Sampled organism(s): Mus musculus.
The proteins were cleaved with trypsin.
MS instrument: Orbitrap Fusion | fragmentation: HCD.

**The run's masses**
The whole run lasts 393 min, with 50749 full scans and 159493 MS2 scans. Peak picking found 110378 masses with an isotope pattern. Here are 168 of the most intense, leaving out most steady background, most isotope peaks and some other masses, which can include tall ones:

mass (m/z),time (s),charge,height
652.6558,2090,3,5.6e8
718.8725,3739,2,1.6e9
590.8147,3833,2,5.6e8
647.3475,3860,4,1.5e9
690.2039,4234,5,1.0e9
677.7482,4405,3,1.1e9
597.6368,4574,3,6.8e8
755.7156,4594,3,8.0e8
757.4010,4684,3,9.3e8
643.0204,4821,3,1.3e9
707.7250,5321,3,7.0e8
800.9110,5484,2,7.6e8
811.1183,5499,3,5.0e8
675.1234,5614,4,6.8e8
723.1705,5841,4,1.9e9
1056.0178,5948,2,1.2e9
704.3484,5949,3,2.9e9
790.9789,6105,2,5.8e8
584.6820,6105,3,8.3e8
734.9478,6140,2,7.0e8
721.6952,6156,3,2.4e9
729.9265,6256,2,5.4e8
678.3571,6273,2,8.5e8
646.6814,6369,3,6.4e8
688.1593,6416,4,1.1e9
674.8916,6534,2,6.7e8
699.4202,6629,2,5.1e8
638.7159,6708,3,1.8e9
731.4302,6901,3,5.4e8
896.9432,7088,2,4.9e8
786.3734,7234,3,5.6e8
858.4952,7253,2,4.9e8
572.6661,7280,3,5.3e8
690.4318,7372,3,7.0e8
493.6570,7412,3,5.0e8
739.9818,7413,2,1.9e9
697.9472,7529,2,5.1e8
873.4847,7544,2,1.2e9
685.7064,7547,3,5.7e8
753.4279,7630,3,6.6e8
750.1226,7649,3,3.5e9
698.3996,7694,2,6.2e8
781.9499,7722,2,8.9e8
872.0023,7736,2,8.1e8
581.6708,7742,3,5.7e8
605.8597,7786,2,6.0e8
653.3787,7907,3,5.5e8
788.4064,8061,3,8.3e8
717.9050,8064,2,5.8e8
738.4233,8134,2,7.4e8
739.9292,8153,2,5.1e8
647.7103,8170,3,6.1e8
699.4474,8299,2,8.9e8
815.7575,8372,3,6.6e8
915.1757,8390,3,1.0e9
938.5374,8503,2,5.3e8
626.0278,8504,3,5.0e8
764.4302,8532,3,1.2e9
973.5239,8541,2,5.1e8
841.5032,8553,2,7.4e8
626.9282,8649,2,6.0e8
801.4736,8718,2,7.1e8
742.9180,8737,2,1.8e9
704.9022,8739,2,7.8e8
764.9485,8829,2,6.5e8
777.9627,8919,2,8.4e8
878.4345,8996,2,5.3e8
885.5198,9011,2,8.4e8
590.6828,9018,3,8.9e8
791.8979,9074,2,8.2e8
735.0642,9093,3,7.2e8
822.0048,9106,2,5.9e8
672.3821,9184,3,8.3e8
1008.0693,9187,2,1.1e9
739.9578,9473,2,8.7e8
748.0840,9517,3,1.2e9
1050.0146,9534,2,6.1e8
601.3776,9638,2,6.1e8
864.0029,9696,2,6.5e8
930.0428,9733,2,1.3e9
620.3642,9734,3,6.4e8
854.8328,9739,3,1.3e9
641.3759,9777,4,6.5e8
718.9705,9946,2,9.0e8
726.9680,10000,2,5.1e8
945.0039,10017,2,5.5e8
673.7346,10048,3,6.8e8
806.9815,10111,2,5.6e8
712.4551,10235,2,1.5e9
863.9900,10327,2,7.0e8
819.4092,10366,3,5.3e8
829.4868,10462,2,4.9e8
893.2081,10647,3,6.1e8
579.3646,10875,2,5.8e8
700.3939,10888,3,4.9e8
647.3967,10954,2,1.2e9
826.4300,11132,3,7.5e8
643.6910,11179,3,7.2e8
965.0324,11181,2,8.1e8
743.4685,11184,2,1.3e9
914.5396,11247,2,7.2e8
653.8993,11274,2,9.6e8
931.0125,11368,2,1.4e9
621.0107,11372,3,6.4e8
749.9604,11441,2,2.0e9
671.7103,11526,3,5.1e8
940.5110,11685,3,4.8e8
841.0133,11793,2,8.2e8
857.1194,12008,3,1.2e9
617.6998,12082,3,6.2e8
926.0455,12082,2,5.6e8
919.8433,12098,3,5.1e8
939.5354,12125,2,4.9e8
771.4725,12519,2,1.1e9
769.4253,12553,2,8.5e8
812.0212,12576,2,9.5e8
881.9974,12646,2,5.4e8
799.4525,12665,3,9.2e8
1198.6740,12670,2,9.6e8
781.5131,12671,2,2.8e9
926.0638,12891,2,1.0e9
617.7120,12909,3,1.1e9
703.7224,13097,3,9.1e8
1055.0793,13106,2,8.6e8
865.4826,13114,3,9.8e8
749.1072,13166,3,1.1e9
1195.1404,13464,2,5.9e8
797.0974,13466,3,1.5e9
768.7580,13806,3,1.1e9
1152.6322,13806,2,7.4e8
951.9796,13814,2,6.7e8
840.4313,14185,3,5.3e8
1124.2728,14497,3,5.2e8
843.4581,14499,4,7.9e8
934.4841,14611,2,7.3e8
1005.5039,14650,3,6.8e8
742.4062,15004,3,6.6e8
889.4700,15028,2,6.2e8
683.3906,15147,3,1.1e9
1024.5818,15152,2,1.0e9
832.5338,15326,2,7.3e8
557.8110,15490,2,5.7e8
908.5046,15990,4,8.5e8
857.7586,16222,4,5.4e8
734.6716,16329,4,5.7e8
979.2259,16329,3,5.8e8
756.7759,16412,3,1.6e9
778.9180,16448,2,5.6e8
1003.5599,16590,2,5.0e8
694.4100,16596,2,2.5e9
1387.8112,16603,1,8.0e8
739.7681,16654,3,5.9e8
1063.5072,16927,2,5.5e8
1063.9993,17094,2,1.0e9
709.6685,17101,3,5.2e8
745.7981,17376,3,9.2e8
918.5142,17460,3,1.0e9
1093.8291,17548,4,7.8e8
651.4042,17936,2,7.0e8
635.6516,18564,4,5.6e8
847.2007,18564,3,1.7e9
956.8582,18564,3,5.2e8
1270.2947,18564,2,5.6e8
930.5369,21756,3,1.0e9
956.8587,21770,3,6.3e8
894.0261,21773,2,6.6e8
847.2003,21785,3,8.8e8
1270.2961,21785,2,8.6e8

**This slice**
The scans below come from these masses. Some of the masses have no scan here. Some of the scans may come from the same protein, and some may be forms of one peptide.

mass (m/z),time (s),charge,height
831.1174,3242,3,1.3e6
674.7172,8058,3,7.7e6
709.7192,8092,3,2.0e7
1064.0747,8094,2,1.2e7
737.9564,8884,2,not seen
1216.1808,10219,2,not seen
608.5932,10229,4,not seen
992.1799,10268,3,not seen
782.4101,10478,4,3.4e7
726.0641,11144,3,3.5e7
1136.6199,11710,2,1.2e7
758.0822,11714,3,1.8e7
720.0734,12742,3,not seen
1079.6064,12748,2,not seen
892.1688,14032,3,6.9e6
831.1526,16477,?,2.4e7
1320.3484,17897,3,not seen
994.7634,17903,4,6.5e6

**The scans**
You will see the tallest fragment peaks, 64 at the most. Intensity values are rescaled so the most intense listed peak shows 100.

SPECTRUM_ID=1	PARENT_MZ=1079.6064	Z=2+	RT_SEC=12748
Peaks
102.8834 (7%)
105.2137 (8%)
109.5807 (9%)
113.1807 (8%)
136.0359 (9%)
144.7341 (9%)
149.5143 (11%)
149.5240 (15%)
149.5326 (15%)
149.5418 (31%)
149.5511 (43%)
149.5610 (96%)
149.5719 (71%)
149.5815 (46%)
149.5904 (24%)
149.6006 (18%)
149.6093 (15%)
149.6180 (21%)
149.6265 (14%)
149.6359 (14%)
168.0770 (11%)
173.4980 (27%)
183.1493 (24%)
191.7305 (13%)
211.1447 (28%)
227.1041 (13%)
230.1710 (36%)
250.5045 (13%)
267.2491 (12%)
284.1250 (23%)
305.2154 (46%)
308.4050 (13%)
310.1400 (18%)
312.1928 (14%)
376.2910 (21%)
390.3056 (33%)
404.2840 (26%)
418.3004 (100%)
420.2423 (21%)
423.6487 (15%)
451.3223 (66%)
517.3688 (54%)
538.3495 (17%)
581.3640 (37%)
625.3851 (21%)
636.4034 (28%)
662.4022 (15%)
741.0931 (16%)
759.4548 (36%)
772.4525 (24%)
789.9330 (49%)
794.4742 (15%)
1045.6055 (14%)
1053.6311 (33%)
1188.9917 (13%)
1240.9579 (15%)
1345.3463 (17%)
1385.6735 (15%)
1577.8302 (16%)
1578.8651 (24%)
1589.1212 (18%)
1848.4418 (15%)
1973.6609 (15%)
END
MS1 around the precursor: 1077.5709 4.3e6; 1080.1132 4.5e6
Best match: (+304.21)-LYPPDNTPLAFSSK(+304.21)
Confidence: 99%
Other contenders: none in contention
Peak identities:
- b1, 418.3004
- y1, 451.3223
- intact tag, 305.2154
- b2, 581.3640
- a1, 390.3056
- y7, 1053.6311
- y4, 772.4525
- y3, 625.3851
- internal PPD, 310.1400
- y2, 538.3495
- internal TPL, 312.1928

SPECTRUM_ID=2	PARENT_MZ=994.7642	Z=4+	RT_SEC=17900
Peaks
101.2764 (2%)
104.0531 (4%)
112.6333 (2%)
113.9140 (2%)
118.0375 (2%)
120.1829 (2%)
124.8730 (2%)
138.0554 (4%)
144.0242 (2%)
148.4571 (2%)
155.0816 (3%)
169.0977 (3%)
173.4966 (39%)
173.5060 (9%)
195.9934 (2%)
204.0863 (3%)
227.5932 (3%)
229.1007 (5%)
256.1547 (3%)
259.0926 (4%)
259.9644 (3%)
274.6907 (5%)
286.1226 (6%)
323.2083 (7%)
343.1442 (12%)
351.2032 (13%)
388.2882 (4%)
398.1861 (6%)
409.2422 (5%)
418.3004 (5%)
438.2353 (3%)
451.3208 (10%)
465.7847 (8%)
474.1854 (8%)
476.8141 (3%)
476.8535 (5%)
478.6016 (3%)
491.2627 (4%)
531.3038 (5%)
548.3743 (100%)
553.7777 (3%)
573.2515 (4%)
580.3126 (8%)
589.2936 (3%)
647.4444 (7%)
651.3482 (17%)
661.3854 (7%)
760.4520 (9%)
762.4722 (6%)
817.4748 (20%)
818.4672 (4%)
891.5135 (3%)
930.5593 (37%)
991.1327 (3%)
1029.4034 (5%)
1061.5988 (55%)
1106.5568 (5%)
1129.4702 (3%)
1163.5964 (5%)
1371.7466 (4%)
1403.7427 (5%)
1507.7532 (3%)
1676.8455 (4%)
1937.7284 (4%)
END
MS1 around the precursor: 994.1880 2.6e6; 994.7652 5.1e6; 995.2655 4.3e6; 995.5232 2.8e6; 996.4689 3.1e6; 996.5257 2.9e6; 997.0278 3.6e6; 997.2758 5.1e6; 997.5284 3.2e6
Best match: (+304.21)-IQDVGLMPMGGM(+15.99)VPGPVSAAAPASEAAEEEDVPK(+304.21) with an M+1 precursor
Confidence: 75%
Other contenders: (+304.21)-IQDVGLMPMGGMVP(+15.99)GPVSAAAPASEAAEEEDVPK(+304.21) with an M+1 precursor (confidence 10%)
The site of the modification is ambiguous.
Peak identities under the best match:
- y2, 548.3743
- b7, 1061.5988
- b6, 930.5593
- b5, 817.4748
- internal VPGP, 351.2032
- internal PMGG, 343.1442
- y1, 451.3208
- b4, 760.4520
- b3, 661.3854
- y3, 647.4444
- y4, 762.4722
- internal PMG, 286.1226
- internal MP, 229.1007
- y21²⁺, 1163.5964
- y2²⁺, 274.6907
- b1, 418.3004
- b11, 1403.7427
- y20-NH3²⁺, 1106.5568
- internal EE, 259.0926
- Imm-M, 104.0531
- y5, 891.5135
- internal PG, 155.0816
- internal AP, 169.0977
- internal PGPVS, 438.2353
- y11, 1507.7532

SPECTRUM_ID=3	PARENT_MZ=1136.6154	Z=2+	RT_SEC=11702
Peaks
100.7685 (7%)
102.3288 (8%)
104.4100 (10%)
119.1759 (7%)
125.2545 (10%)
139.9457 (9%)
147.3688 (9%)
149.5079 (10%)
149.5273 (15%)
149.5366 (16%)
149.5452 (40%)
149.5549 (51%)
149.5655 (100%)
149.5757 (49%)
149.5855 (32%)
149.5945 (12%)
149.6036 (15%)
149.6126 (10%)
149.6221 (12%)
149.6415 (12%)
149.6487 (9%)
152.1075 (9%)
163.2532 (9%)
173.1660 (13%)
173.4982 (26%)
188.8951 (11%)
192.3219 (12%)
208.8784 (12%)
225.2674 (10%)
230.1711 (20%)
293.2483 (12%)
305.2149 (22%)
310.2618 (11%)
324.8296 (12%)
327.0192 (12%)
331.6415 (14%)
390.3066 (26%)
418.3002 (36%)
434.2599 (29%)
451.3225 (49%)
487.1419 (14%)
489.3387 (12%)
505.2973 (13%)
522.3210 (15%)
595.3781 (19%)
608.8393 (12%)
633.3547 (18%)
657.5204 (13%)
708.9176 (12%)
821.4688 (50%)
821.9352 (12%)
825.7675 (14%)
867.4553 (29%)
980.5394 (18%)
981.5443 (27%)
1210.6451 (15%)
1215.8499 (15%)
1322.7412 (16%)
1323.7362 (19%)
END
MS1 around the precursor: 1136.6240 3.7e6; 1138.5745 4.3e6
Best match: (+304.21)-EAQSFISAAIEPESGK(+304.21)
Confidence: 99%
Other contenders: none in contention
Peak identities:
- y5, 821.4688
- y1, 451.3225
- b1, 434.2599
- b5, 867.4553
- intact tag, 305.2149
- b10 isotope, 1323.7362
- y3, 595.3781
- b6, 980.5394
- b3, 633.3547
- b10, 1322.7412
- b2, 505.2973

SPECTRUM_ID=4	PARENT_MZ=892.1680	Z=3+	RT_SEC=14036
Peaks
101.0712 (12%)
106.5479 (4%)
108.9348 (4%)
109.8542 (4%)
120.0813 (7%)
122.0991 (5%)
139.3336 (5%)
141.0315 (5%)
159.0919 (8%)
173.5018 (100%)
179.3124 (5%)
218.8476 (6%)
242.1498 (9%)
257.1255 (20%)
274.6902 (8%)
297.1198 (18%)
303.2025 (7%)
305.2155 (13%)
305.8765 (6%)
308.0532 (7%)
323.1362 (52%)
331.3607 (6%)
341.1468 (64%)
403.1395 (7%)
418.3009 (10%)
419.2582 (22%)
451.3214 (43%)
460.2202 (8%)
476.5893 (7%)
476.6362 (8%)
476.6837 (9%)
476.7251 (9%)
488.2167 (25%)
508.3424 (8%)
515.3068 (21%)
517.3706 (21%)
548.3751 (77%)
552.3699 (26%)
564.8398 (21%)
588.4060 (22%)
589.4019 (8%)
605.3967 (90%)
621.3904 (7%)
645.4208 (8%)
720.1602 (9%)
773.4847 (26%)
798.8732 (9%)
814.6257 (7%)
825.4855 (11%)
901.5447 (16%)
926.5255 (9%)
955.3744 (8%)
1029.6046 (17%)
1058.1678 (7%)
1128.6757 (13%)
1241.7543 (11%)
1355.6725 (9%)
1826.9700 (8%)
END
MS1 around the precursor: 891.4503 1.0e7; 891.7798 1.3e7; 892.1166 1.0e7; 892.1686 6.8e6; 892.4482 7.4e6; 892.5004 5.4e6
Best match: (+304.21)-LVAGQQQVLQQLEEEEPK(+304.21)
Confidence: 99%
Other contenders: none in contention
Peak identities:
- y2, 548.3751
- y1, 451.3214
- b5, 773.4847
- b3, 588.4060
- b2, 517.3706
- internal AGQ, 257.1255
- b7, 1029.6046
- b6, 901.5447
- intact tag, 305.2155
- b8, 1128.6757
- Imm-Q, 101.0712
- b9, 1241.7543
- b1, 418.3009
- y2²⁺, 274.6902
- b4, 645.4208

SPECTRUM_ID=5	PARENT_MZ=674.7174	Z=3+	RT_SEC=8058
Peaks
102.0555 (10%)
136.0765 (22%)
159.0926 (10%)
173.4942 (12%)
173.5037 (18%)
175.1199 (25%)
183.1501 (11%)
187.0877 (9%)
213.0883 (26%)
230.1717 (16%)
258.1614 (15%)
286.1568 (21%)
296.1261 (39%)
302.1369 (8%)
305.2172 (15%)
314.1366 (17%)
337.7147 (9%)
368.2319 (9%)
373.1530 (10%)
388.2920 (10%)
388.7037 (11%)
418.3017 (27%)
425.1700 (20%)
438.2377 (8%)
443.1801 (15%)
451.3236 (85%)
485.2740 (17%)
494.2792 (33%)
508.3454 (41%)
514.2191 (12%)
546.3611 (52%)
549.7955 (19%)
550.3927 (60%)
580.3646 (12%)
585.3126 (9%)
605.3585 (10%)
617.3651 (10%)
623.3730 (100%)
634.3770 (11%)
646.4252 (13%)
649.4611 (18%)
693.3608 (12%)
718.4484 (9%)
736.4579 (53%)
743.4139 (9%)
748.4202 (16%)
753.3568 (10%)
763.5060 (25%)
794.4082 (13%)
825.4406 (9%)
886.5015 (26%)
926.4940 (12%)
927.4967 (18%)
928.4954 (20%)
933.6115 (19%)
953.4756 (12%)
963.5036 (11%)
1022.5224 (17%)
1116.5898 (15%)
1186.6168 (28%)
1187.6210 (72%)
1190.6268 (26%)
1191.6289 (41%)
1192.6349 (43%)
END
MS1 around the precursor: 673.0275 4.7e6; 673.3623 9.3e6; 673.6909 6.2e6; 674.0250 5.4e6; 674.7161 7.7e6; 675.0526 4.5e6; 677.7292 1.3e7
Best match: (+304.21)-LQQPDTEAVLN(+0.98)GK(+304.21)
Confidence: 99%
Other contenders: none in contention
Peak identities:
- y3, 623.3730
- y1, 451.3236
- b8, 1187.6210
- y4, 736.4579
- b2, 546.3611
- y2, 508.3454
- internal PDT-H2O, 296.1261
- b1, 418.3017
- b5, 886.5015
- internal PDT, 314.1366
- internal PDTE, 443.1801
- b7, 1116.5898
- intact tag, 305.2172
- a3, 646.4252
- internal PDTEA, 514.2191
- Imm-E, 102.0555
- y3-H2O, 605.3585
- y4-H2O, 718.4484
- internal TEA, 302.1369

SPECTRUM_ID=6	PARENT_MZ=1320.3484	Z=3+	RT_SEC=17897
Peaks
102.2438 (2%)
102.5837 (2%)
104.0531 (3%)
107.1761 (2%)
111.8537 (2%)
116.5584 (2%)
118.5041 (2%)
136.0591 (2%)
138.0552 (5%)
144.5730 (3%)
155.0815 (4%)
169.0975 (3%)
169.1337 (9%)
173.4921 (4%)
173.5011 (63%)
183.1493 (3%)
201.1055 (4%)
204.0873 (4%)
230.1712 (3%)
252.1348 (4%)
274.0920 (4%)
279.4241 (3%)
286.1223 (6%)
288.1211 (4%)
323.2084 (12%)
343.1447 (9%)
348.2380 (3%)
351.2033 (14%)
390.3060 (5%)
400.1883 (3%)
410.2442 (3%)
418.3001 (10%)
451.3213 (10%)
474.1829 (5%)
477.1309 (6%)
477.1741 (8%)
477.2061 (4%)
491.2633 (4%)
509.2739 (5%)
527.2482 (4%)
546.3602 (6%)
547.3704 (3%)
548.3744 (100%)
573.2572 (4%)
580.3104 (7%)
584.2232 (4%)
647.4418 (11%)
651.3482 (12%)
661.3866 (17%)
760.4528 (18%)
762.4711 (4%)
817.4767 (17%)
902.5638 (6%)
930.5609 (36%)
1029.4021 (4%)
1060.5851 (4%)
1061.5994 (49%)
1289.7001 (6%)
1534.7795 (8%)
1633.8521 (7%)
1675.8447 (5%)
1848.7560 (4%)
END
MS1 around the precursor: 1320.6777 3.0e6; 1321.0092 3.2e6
Best match: (+304.21)-IQDVGLMPMGGMVPGPVSAAAPASEAAEEEDVPK(+304.21)
Confidence: 90%
Other contenders: none in contention
Peak identities:
- y2, 548.3744
- b7, 1061.5994
- b6, 930.5609
- b4, 760.4528
- b3, 661.3866
- b5, 817.4767
- internal VPGP, 351.2033
- y3, 647.4418
- b1, 418.3001
- y1, 451.3213
- internal PMGG, 343.1447
- b12, 1534.7795
- b13, 1633.8521
- b9, 1289.7001
- a6, 902.5638
- internal PMG, 286.1223
- b2, 546.3602
- internal PGPVSA, 509.2739
- y13, 1675.8447
- internal PMGGM, 474.1829
- a1, 390.3060
- internal PG, 155.0815
- internal ASE, 288.1211
- internal PGP, 252.1348
- internal PMGGMV, 573.2572
- internal PASEAA, 527.2482
- y4, 762.4711
- internal AP, 169.0975
- Imm-M, 104.0531

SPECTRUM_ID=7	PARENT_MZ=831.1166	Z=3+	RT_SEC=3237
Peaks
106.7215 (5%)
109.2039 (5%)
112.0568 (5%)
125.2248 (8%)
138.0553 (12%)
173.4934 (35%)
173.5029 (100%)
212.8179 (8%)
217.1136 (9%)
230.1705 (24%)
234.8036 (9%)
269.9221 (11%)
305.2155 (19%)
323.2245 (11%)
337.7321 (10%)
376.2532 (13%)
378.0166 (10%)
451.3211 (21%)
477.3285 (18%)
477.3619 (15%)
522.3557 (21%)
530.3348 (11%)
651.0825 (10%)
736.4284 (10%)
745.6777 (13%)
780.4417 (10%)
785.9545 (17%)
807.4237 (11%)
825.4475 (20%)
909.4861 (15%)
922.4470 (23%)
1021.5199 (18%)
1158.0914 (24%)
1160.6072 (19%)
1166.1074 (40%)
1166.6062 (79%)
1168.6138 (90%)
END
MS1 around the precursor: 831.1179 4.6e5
Best match: (+304.21)-ATNSEDVK(+304.21)EEEEAK(+304.21)
Confidence: 99%
Other contenders: none in contention
Peak identities:
- b6, 922.4470
- y2, 522.3557
- y1, 451.3211
- parent-NH3³⁺, 825.4475
- intact tag, 305.2155
- b7, 1021.5199
- y5, 909.4861
- b1, 376.2532
- b5, 807.4237
- y4, 780.4417

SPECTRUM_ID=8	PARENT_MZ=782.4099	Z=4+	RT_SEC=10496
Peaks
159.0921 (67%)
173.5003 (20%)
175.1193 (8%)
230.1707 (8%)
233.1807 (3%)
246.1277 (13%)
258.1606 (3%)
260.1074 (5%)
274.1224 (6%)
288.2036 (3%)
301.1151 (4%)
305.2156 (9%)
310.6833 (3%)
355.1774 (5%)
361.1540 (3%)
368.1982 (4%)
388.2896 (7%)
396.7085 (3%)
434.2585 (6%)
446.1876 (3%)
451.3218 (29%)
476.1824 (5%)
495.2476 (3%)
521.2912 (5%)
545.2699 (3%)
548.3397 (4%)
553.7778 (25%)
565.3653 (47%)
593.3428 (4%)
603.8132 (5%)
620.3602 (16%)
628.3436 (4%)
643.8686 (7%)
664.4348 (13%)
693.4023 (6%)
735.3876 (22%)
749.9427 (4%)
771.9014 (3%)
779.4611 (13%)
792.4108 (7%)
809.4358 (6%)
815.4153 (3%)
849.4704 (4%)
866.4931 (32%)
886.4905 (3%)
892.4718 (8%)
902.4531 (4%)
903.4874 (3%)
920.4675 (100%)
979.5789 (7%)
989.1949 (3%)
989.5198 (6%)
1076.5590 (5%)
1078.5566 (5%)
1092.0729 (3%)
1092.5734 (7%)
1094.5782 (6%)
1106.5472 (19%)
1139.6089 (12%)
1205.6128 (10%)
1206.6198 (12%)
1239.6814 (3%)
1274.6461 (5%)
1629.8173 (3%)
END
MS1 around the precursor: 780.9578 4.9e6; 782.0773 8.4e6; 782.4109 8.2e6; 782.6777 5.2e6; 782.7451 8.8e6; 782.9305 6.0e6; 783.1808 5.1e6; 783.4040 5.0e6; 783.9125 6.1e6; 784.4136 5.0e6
Best match: (+304.21)-ATNGSGQATSTAELLVTAETAPPNFSQR with an M+3 precursor
Confidence: 45%
Other contenders: none in contention
Peak identities:
- b7, 920.4675
- b5, 735.3876
- y1, 175.1193
- a7, 892.4718
- b6, 792.4108
- b7-H2O, 902.4531

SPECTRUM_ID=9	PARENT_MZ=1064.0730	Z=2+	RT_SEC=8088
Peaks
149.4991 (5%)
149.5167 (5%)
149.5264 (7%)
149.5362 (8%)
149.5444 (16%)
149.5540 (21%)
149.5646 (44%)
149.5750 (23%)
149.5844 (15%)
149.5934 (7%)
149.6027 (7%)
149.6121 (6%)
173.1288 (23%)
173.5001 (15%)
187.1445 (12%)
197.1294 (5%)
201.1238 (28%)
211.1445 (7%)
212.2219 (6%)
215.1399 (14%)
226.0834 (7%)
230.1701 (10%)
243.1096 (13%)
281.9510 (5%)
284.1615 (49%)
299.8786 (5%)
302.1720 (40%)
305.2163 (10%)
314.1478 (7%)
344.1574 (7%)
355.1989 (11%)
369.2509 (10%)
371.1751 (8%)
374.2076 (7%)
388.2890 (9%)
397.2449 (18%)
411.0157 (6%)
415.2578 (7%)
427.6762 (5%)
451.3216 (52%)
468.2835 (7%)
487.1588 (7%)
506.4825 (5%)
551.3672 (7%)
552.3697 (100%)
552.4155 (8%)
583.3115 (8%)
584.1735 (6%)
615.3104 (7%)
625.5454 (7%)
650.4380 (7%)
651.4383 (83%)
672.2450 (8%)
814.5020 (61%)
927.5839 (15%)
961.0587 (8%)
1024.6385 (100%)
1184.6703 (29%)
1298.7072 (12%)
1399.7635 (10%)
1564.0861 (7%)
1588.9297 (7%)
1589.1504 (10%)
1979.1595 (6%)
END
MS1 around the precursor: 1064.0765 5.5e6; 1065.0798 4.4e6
Best match: SITIANQTNC(+57.02)PLYVTK(+304.21)
Confidence: 99%
Other contenders: none in contention
Peak identities:
- y6, 1024.6385
- y2, 552.3697
- y3, 651.4383
- y4, 814.5020
- y1, 451.3216
- b3-H2O, 284.1615
- b3, 302.1720
- y7, 1184.6703
- b2, 201.1238
- a2, 173.1288
- b4-H2O, 397.2449
- y5, 927.5839
- internal IT, 215.1399
- internal NQ, 243.1096
- internal IT-CO, 187.1445
- y8, 1298.7072
- y9, 1399.7635
- intact tag, 305.2163
- internal C(+57.02)PL, 371.1751
- b6-NH3, 583.3115
- internal PLY, 374.2076
- internal PL, 211.1445
- internal ANQ, 314.1478
- b5-H2O, 468.2835
- internal NQT, 344.1574
- b4, 415.2578
- internal IT-H2O, 197.1294

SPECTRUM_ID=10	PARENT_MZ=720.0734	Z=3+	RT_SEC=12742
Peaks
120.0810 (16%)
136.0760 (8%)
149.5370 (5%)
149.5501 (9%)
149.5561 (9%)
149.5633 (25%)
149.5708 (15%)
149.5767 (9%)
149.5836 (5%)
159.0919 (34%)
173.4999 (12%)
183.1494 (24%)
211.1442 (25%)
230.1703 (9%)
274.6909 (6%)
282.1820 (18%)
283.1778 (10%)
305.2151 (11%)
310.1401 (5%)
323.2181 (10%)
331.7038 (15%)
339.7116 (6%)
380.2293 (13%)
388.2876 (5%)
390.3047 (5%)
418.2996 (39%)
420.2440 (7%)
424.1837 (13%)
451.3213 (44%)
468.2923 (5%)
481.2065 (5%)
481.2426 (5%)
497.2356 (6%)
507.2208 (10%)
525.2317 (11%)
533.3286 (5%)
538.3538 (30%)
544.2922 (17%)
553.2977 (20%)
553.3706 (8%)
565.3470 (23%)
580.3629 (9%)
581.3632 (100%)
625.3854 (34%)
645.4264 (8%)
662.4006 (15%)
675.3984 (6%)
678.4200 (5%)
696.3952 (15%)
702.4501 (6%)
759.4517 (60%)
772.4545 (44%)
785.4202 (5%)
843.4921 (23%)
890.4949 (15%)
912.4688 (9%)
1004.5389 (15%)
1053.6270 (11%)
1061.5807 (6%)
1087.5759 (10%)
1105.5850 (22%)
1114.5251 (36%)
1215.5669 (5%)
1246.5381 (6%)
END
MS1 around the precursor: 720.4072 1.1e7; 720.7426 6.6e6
The same neutral mass as scan 1, at another charge and at about the same time. Recurring here: that scan's b1, b2, y1, y2, y3, y4 and y7.
Best match: (+304.21)-LYPPDNTPLAFSSK(+304.21)
Confidence: 99%
Other contenders: none in contention
Peak identities:
- b2, 581.3632
- y1, 451.3213
- y4, 772.4545
- b1, 418.2996
- y3, 625.3854
- y2, 538.3538
- internal PL, 211.1442
- internal PL-CO, 183.1494
- y5, 843.4921
- b7, 1105.5850
- internal PLA, 282.1820
- Imm-F, 120.0810
- b5, 890.4949
- b6, 1004.5389
- internal PPDN, 424.1837
- intact tag, 305.2151
- internal PPDNT, 525.2317
- y7, 1053.6270
- b7-H2O, 1087.5759
- Imm-Y, 136.0760
- a2, 553.3706
- b3, 678.4200
- a1, 390.3047
- internal PPD, 310.1401

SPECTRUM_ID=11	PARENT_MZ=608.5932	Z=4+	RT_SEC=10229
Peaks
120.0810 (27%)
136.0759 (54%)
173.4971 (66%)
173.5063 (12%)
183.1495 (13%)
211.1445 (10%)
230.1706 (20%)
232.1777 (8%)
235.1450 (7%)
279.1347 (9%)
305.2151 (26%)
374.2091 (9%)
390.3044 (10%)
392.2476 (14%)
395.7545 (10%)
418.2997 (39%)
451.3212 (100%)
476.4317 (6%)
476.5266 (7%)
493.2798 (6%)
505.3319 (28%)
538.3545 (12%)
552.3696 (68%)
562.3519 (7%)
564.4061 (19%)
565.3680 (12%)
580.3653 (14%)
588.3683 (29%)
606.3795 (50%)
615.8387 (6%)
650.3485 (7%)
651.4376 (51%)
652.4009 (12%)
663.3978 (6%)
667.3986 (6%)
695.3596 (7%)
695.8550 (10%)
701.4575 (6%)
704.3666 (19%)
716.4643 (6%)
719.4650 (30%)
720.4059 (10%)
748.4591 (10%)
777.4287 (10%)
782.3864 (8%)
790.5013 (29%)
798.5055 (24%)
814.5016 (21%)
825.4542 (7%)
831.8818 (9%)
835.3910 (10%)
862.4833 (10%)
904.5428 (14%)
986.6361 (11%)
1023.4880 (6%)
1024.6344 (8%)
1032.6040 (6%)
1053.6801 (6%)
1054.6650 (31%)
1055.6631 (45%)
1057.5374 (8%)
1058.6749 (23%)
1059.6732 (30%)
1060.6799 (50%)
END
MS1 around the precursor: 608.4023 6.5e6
Compared with scan 9, this peptide measures about 304.21 Da heavier. Recurring here: that scan's y1, y2, y3, y4 and y6. Shifted by that mass: scan 9's b2 to 505.3319, b3 to 606.3795, b4 to 719.4650.
Best match: (+304.21)-SITIANQTNC(+57.02)PLYVTK(+304.21)
Confidence: 99%
Other contenders: none in contention
Peak identities:
- y1, 451.3212
- y2, 552.3696
- Imm-Y, 136.0759
- y3, 651.4376
- b3, 606.3795
- b4, 719.4650
- b3-H2O, 588.3683
- b5, 790.5013
- b2, 505.3319
- intact tag, 305.2151
- y4, 814.5016
- b1, 392.2476
- b6, 904.5428
- internal PL-CO, 183.1495
- internal PL, 211.1445
- internal PLY, 374.2091
- y6, 1024.6344
- b7, 1032.6040
- b4-H2O, 701.4575

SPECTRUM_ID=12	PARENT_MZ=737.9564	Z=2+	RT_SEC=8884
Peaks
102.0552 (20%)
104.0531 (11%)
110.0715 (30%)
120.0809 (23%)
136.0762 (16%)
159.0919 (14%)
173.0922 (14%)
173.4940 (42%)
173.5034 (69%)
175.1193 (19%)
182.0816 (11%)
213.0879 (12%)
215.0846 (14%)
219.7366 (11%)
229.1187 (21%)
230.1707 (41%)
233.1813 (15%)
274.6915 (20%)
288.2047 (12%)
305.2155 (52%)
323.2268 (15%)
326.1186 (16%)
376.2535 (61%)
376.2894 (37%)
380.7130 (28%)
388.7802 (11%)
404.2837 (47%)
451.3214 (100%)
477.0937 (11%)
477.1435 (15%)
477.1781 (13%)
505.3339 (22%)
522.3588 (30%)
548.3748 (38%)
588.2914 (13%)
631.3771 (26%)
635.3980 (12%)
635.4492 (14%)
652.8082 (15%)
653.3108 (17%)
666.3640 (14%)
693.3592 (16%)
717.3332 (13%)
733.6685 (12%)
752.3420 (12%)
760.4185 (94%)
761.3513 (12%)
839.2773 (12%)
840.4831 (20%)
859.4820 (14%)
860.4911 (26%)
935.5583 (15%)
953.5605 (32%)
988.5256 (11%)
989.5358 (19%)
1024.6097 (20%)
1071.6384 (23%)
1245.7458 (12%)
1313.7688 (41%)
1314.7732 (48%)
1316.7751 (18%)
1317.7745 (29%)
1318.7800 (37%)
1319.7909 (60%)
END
Best match: (+304.21)-VTSFTLAK(+304.21)
Confidence: 90%
Other contenders: none in contention
Peak identities:
- y1, 451.3214
- intact tag, 305.2155
- b1, 404.2837
- a1, 376.2894
- b6, 953.5605
- y2, 522.3588
- Imm-F, 120.0809
- y7, 1071.6384
- b2, 505.3339
- b5, 840.4831
- b7, 1024.6097
- b6-H2O, 935.5583
- y3, 635.4492

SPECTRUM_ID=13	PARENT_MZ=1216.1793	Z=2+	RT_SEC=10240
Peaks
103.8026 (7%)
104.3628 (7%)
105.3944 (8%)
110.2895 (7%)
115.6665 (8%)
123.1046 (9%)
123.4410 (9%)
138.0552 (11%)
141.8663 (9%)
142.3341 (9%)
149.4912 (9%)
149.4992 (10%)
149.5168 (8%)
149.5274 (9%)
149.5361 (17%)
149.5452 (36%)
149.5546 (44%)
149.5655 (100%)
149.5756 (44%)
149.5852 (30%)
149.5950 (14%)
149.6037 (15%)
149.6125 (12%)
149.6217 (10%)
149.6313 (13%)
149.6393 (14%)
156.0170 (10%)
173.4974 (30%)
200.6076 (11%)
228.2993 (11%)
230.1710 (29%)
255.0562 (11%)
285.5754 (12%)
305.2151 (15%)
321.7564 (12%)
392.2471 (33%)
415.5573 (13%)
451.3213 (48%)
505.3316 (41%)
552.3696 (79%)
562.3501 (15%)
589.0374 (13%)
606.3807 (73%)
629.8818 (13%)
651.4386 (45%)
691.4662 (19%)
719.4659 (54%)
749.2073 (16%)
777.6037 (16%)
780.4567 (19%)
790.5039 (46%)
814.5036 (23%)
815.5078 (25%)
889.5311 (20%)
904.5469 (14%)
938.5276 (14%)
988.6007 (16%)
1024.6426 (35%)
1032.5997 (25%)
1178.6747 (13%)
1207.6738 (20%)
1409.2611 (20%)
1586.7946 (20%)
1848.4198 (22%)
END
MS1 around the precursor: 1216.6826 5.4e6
Same neutral mass as scan 11, in a different charge state and at about the same time. Recurring here: scan 11's b5, b6, b7, y1, y2, y3, y4 and y6.
Best match: (+304.21)-SITIANQTNC(+57.02)PLYVTK(+304.21)
Confidence: 99%
Other contenders: none in contention
Peak identities:
- y2, 552.3696
- b3, 606.3807
- b4, 719.4659
- y1, 451.3213
- b5, 790.5039
- y3, 651.4386
- b2, 505.3316
- y6, 1024.6426
- b1, 392.2471
- b7, 1032.5997
- y4, 814.5036
- parent-NH3²⁺, 1207.6738
- a4, 691.4662
- intact tag, 305.2151
- b6, 904.5469

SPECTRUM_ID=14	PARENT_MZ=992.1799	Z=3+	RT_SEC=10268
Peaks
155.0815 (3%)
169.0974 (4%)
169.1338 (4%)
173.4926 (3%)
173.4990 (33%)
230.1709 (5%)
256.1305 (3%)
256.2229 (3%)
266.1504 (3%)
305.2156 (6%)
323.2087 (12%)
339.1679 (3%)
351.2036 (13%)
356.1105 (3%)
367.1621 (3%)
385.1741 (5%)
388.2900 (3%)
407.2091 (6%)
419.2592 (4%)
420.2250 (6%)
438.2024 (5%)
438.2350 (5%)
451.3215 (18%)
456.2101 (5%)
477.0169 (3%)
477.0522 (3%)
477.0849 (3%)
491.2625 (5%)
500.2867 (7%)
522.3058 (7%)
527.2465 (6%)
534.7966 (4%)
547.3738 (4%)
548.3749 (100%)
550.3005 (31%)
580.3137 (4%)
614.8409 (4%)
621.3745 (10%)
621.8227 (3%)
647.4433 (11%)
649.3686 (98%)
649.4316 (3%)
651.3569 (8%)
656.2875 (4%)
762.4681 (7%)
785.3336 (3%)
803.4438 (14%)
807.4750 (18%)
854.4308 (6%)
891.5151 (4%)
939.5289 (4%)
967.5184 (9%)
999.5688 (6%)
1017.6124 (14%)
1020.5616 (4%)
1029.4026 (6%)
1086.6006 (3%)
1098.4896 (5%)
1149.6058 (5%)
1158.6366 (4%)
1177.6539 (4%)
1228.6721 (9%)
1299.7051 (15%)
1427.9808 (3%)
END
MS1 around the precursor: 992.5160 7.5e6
Against scan 6, this peptide measures about 984.51 Da lighter. The peaks in common include that scan's y1, y2, y3 and y4.
Best match: (+304.21)-GGMVPGPVSAAAPASEAAEEEDVPK(+304.21)
Confidence: 99%
Other contenders: none in contention
Peak identities:
- y2, 548.3749
- b4, 649.3686
- b3, 550.3005
- y1, 451.3215
- b12, 1299.7051
- b6, 803.4438
- internal VPGP, 351.2036
- y3, 647.4433
- a4, 621.3745
- b11, 1228.6721
- y4, 762.4681
- a3, 522.3058
- intact tag, 305.2156
- b8, 999.5688
- internal PASEAA, 527.2465
- y7, 1149.6058
- internal PASEA, 456.2101
- internal PASE, 385.1741
- internal PGPVS, 438.2350
- b2, 419.2592
- internal AP, 169.0974
- y5, 891.5151
- y6, 1020.5616
- b9, 1086.6006
- internal PG, 155.0815
- internal PAS, 256.1305

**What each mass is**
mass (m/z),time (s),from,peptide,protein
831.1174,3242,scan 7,(+304.21)-ATNSEDVK(+304.21)EEEEAK(+304.21),Plcb3
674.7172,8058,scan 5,(+304.21)-LQQPDTEAVLN(+0.98)GK(+304.21),Clns1a
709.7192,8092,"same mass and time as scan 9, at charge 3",SITIANQTNC(+57.02)PLYVTK(+304.21),Dpysl2
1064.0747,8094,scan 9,SITIANQTNC(+57.02)PLYVTK(+304.21),Dpysl2
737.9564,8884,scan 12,(+304.21)-VTSFTLAK(+304.21),Plbd2
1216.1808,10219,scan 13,(+304.21)-SITIANQTNC(+57.02)PLYVTK(+304.21),Dpysl2
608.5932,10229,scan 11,(+304.21)-SITIANQTNC(+57.02)PLYVTK(+304.21),Dpysl2
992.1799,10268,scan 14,(+304.21)-GGMVPGPVSAAAPASEAAEEEDVPK(+304.21),Mrpl12
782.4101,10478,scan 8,(+304.21)-ATNGSGQATSTAELLVTAETAPPNFSQR with an M+3 precursor (only a guess),"Ttn, if the peptide is right"
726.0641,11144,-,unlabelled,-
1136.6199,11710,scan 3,(+304.21)-EAQSFISAAIEPESGK(+304.21),Srek1 (or a close relative)
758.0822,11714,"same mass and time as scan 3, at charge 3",(+304.21)-EAQSFISAAIEPESGK(+304.21),Srek1 (or a close relative)
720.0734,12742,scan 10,(+304.21)-LYPPDNTPLAFSSK(+304.21),Srek1
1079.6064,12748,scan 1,(+304.21)-LYPPDNTPLAFSSK(+304.21),Srek1
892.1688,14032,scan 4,(+304.21)-LVAGQQQVLQQLEEEEPK(+304.21),Plcb3
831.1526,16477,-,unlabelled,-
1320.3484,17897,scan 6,(+304.21)-IQDVGLMPMGGMVPGPVSAAAPASEAAEEEDVPK(+304.21),Mrpl12
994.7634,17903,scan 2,(+304.21)-IQDVGLMPMGGM(+15.99)VPGPVSAAAPASEAAEEEDVPK(+304.21) with an M+1 precursor (site uncertain),Mrpl12

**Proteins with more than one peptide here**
- Scans 1, 3 and 10: 2 peptides of Isoform 2 of Splicing regulatory glutamine/lysine-rich protein 1 (Srek1, Q8BZX4-2). These scans cover residues 50-63 and 287-302 of its 610 residues. 1 of the peptides could also come from a close relative.
- Scans 2, 6 and 14: 2 peptides of Large ribosomal subunit protein bL12m (Mrpl12, Q9DB15). These scans cover residues 93-126 of its 201 residues.
- Scans 4 and 7: 2 peptides of 1-phosphatidylinositol 4,5-bisphosphate phosphodiesterase beta-3 (Plcb3, P51432). These scans cover residues 1016-1029 and 1150-1167 of its 1234 residues.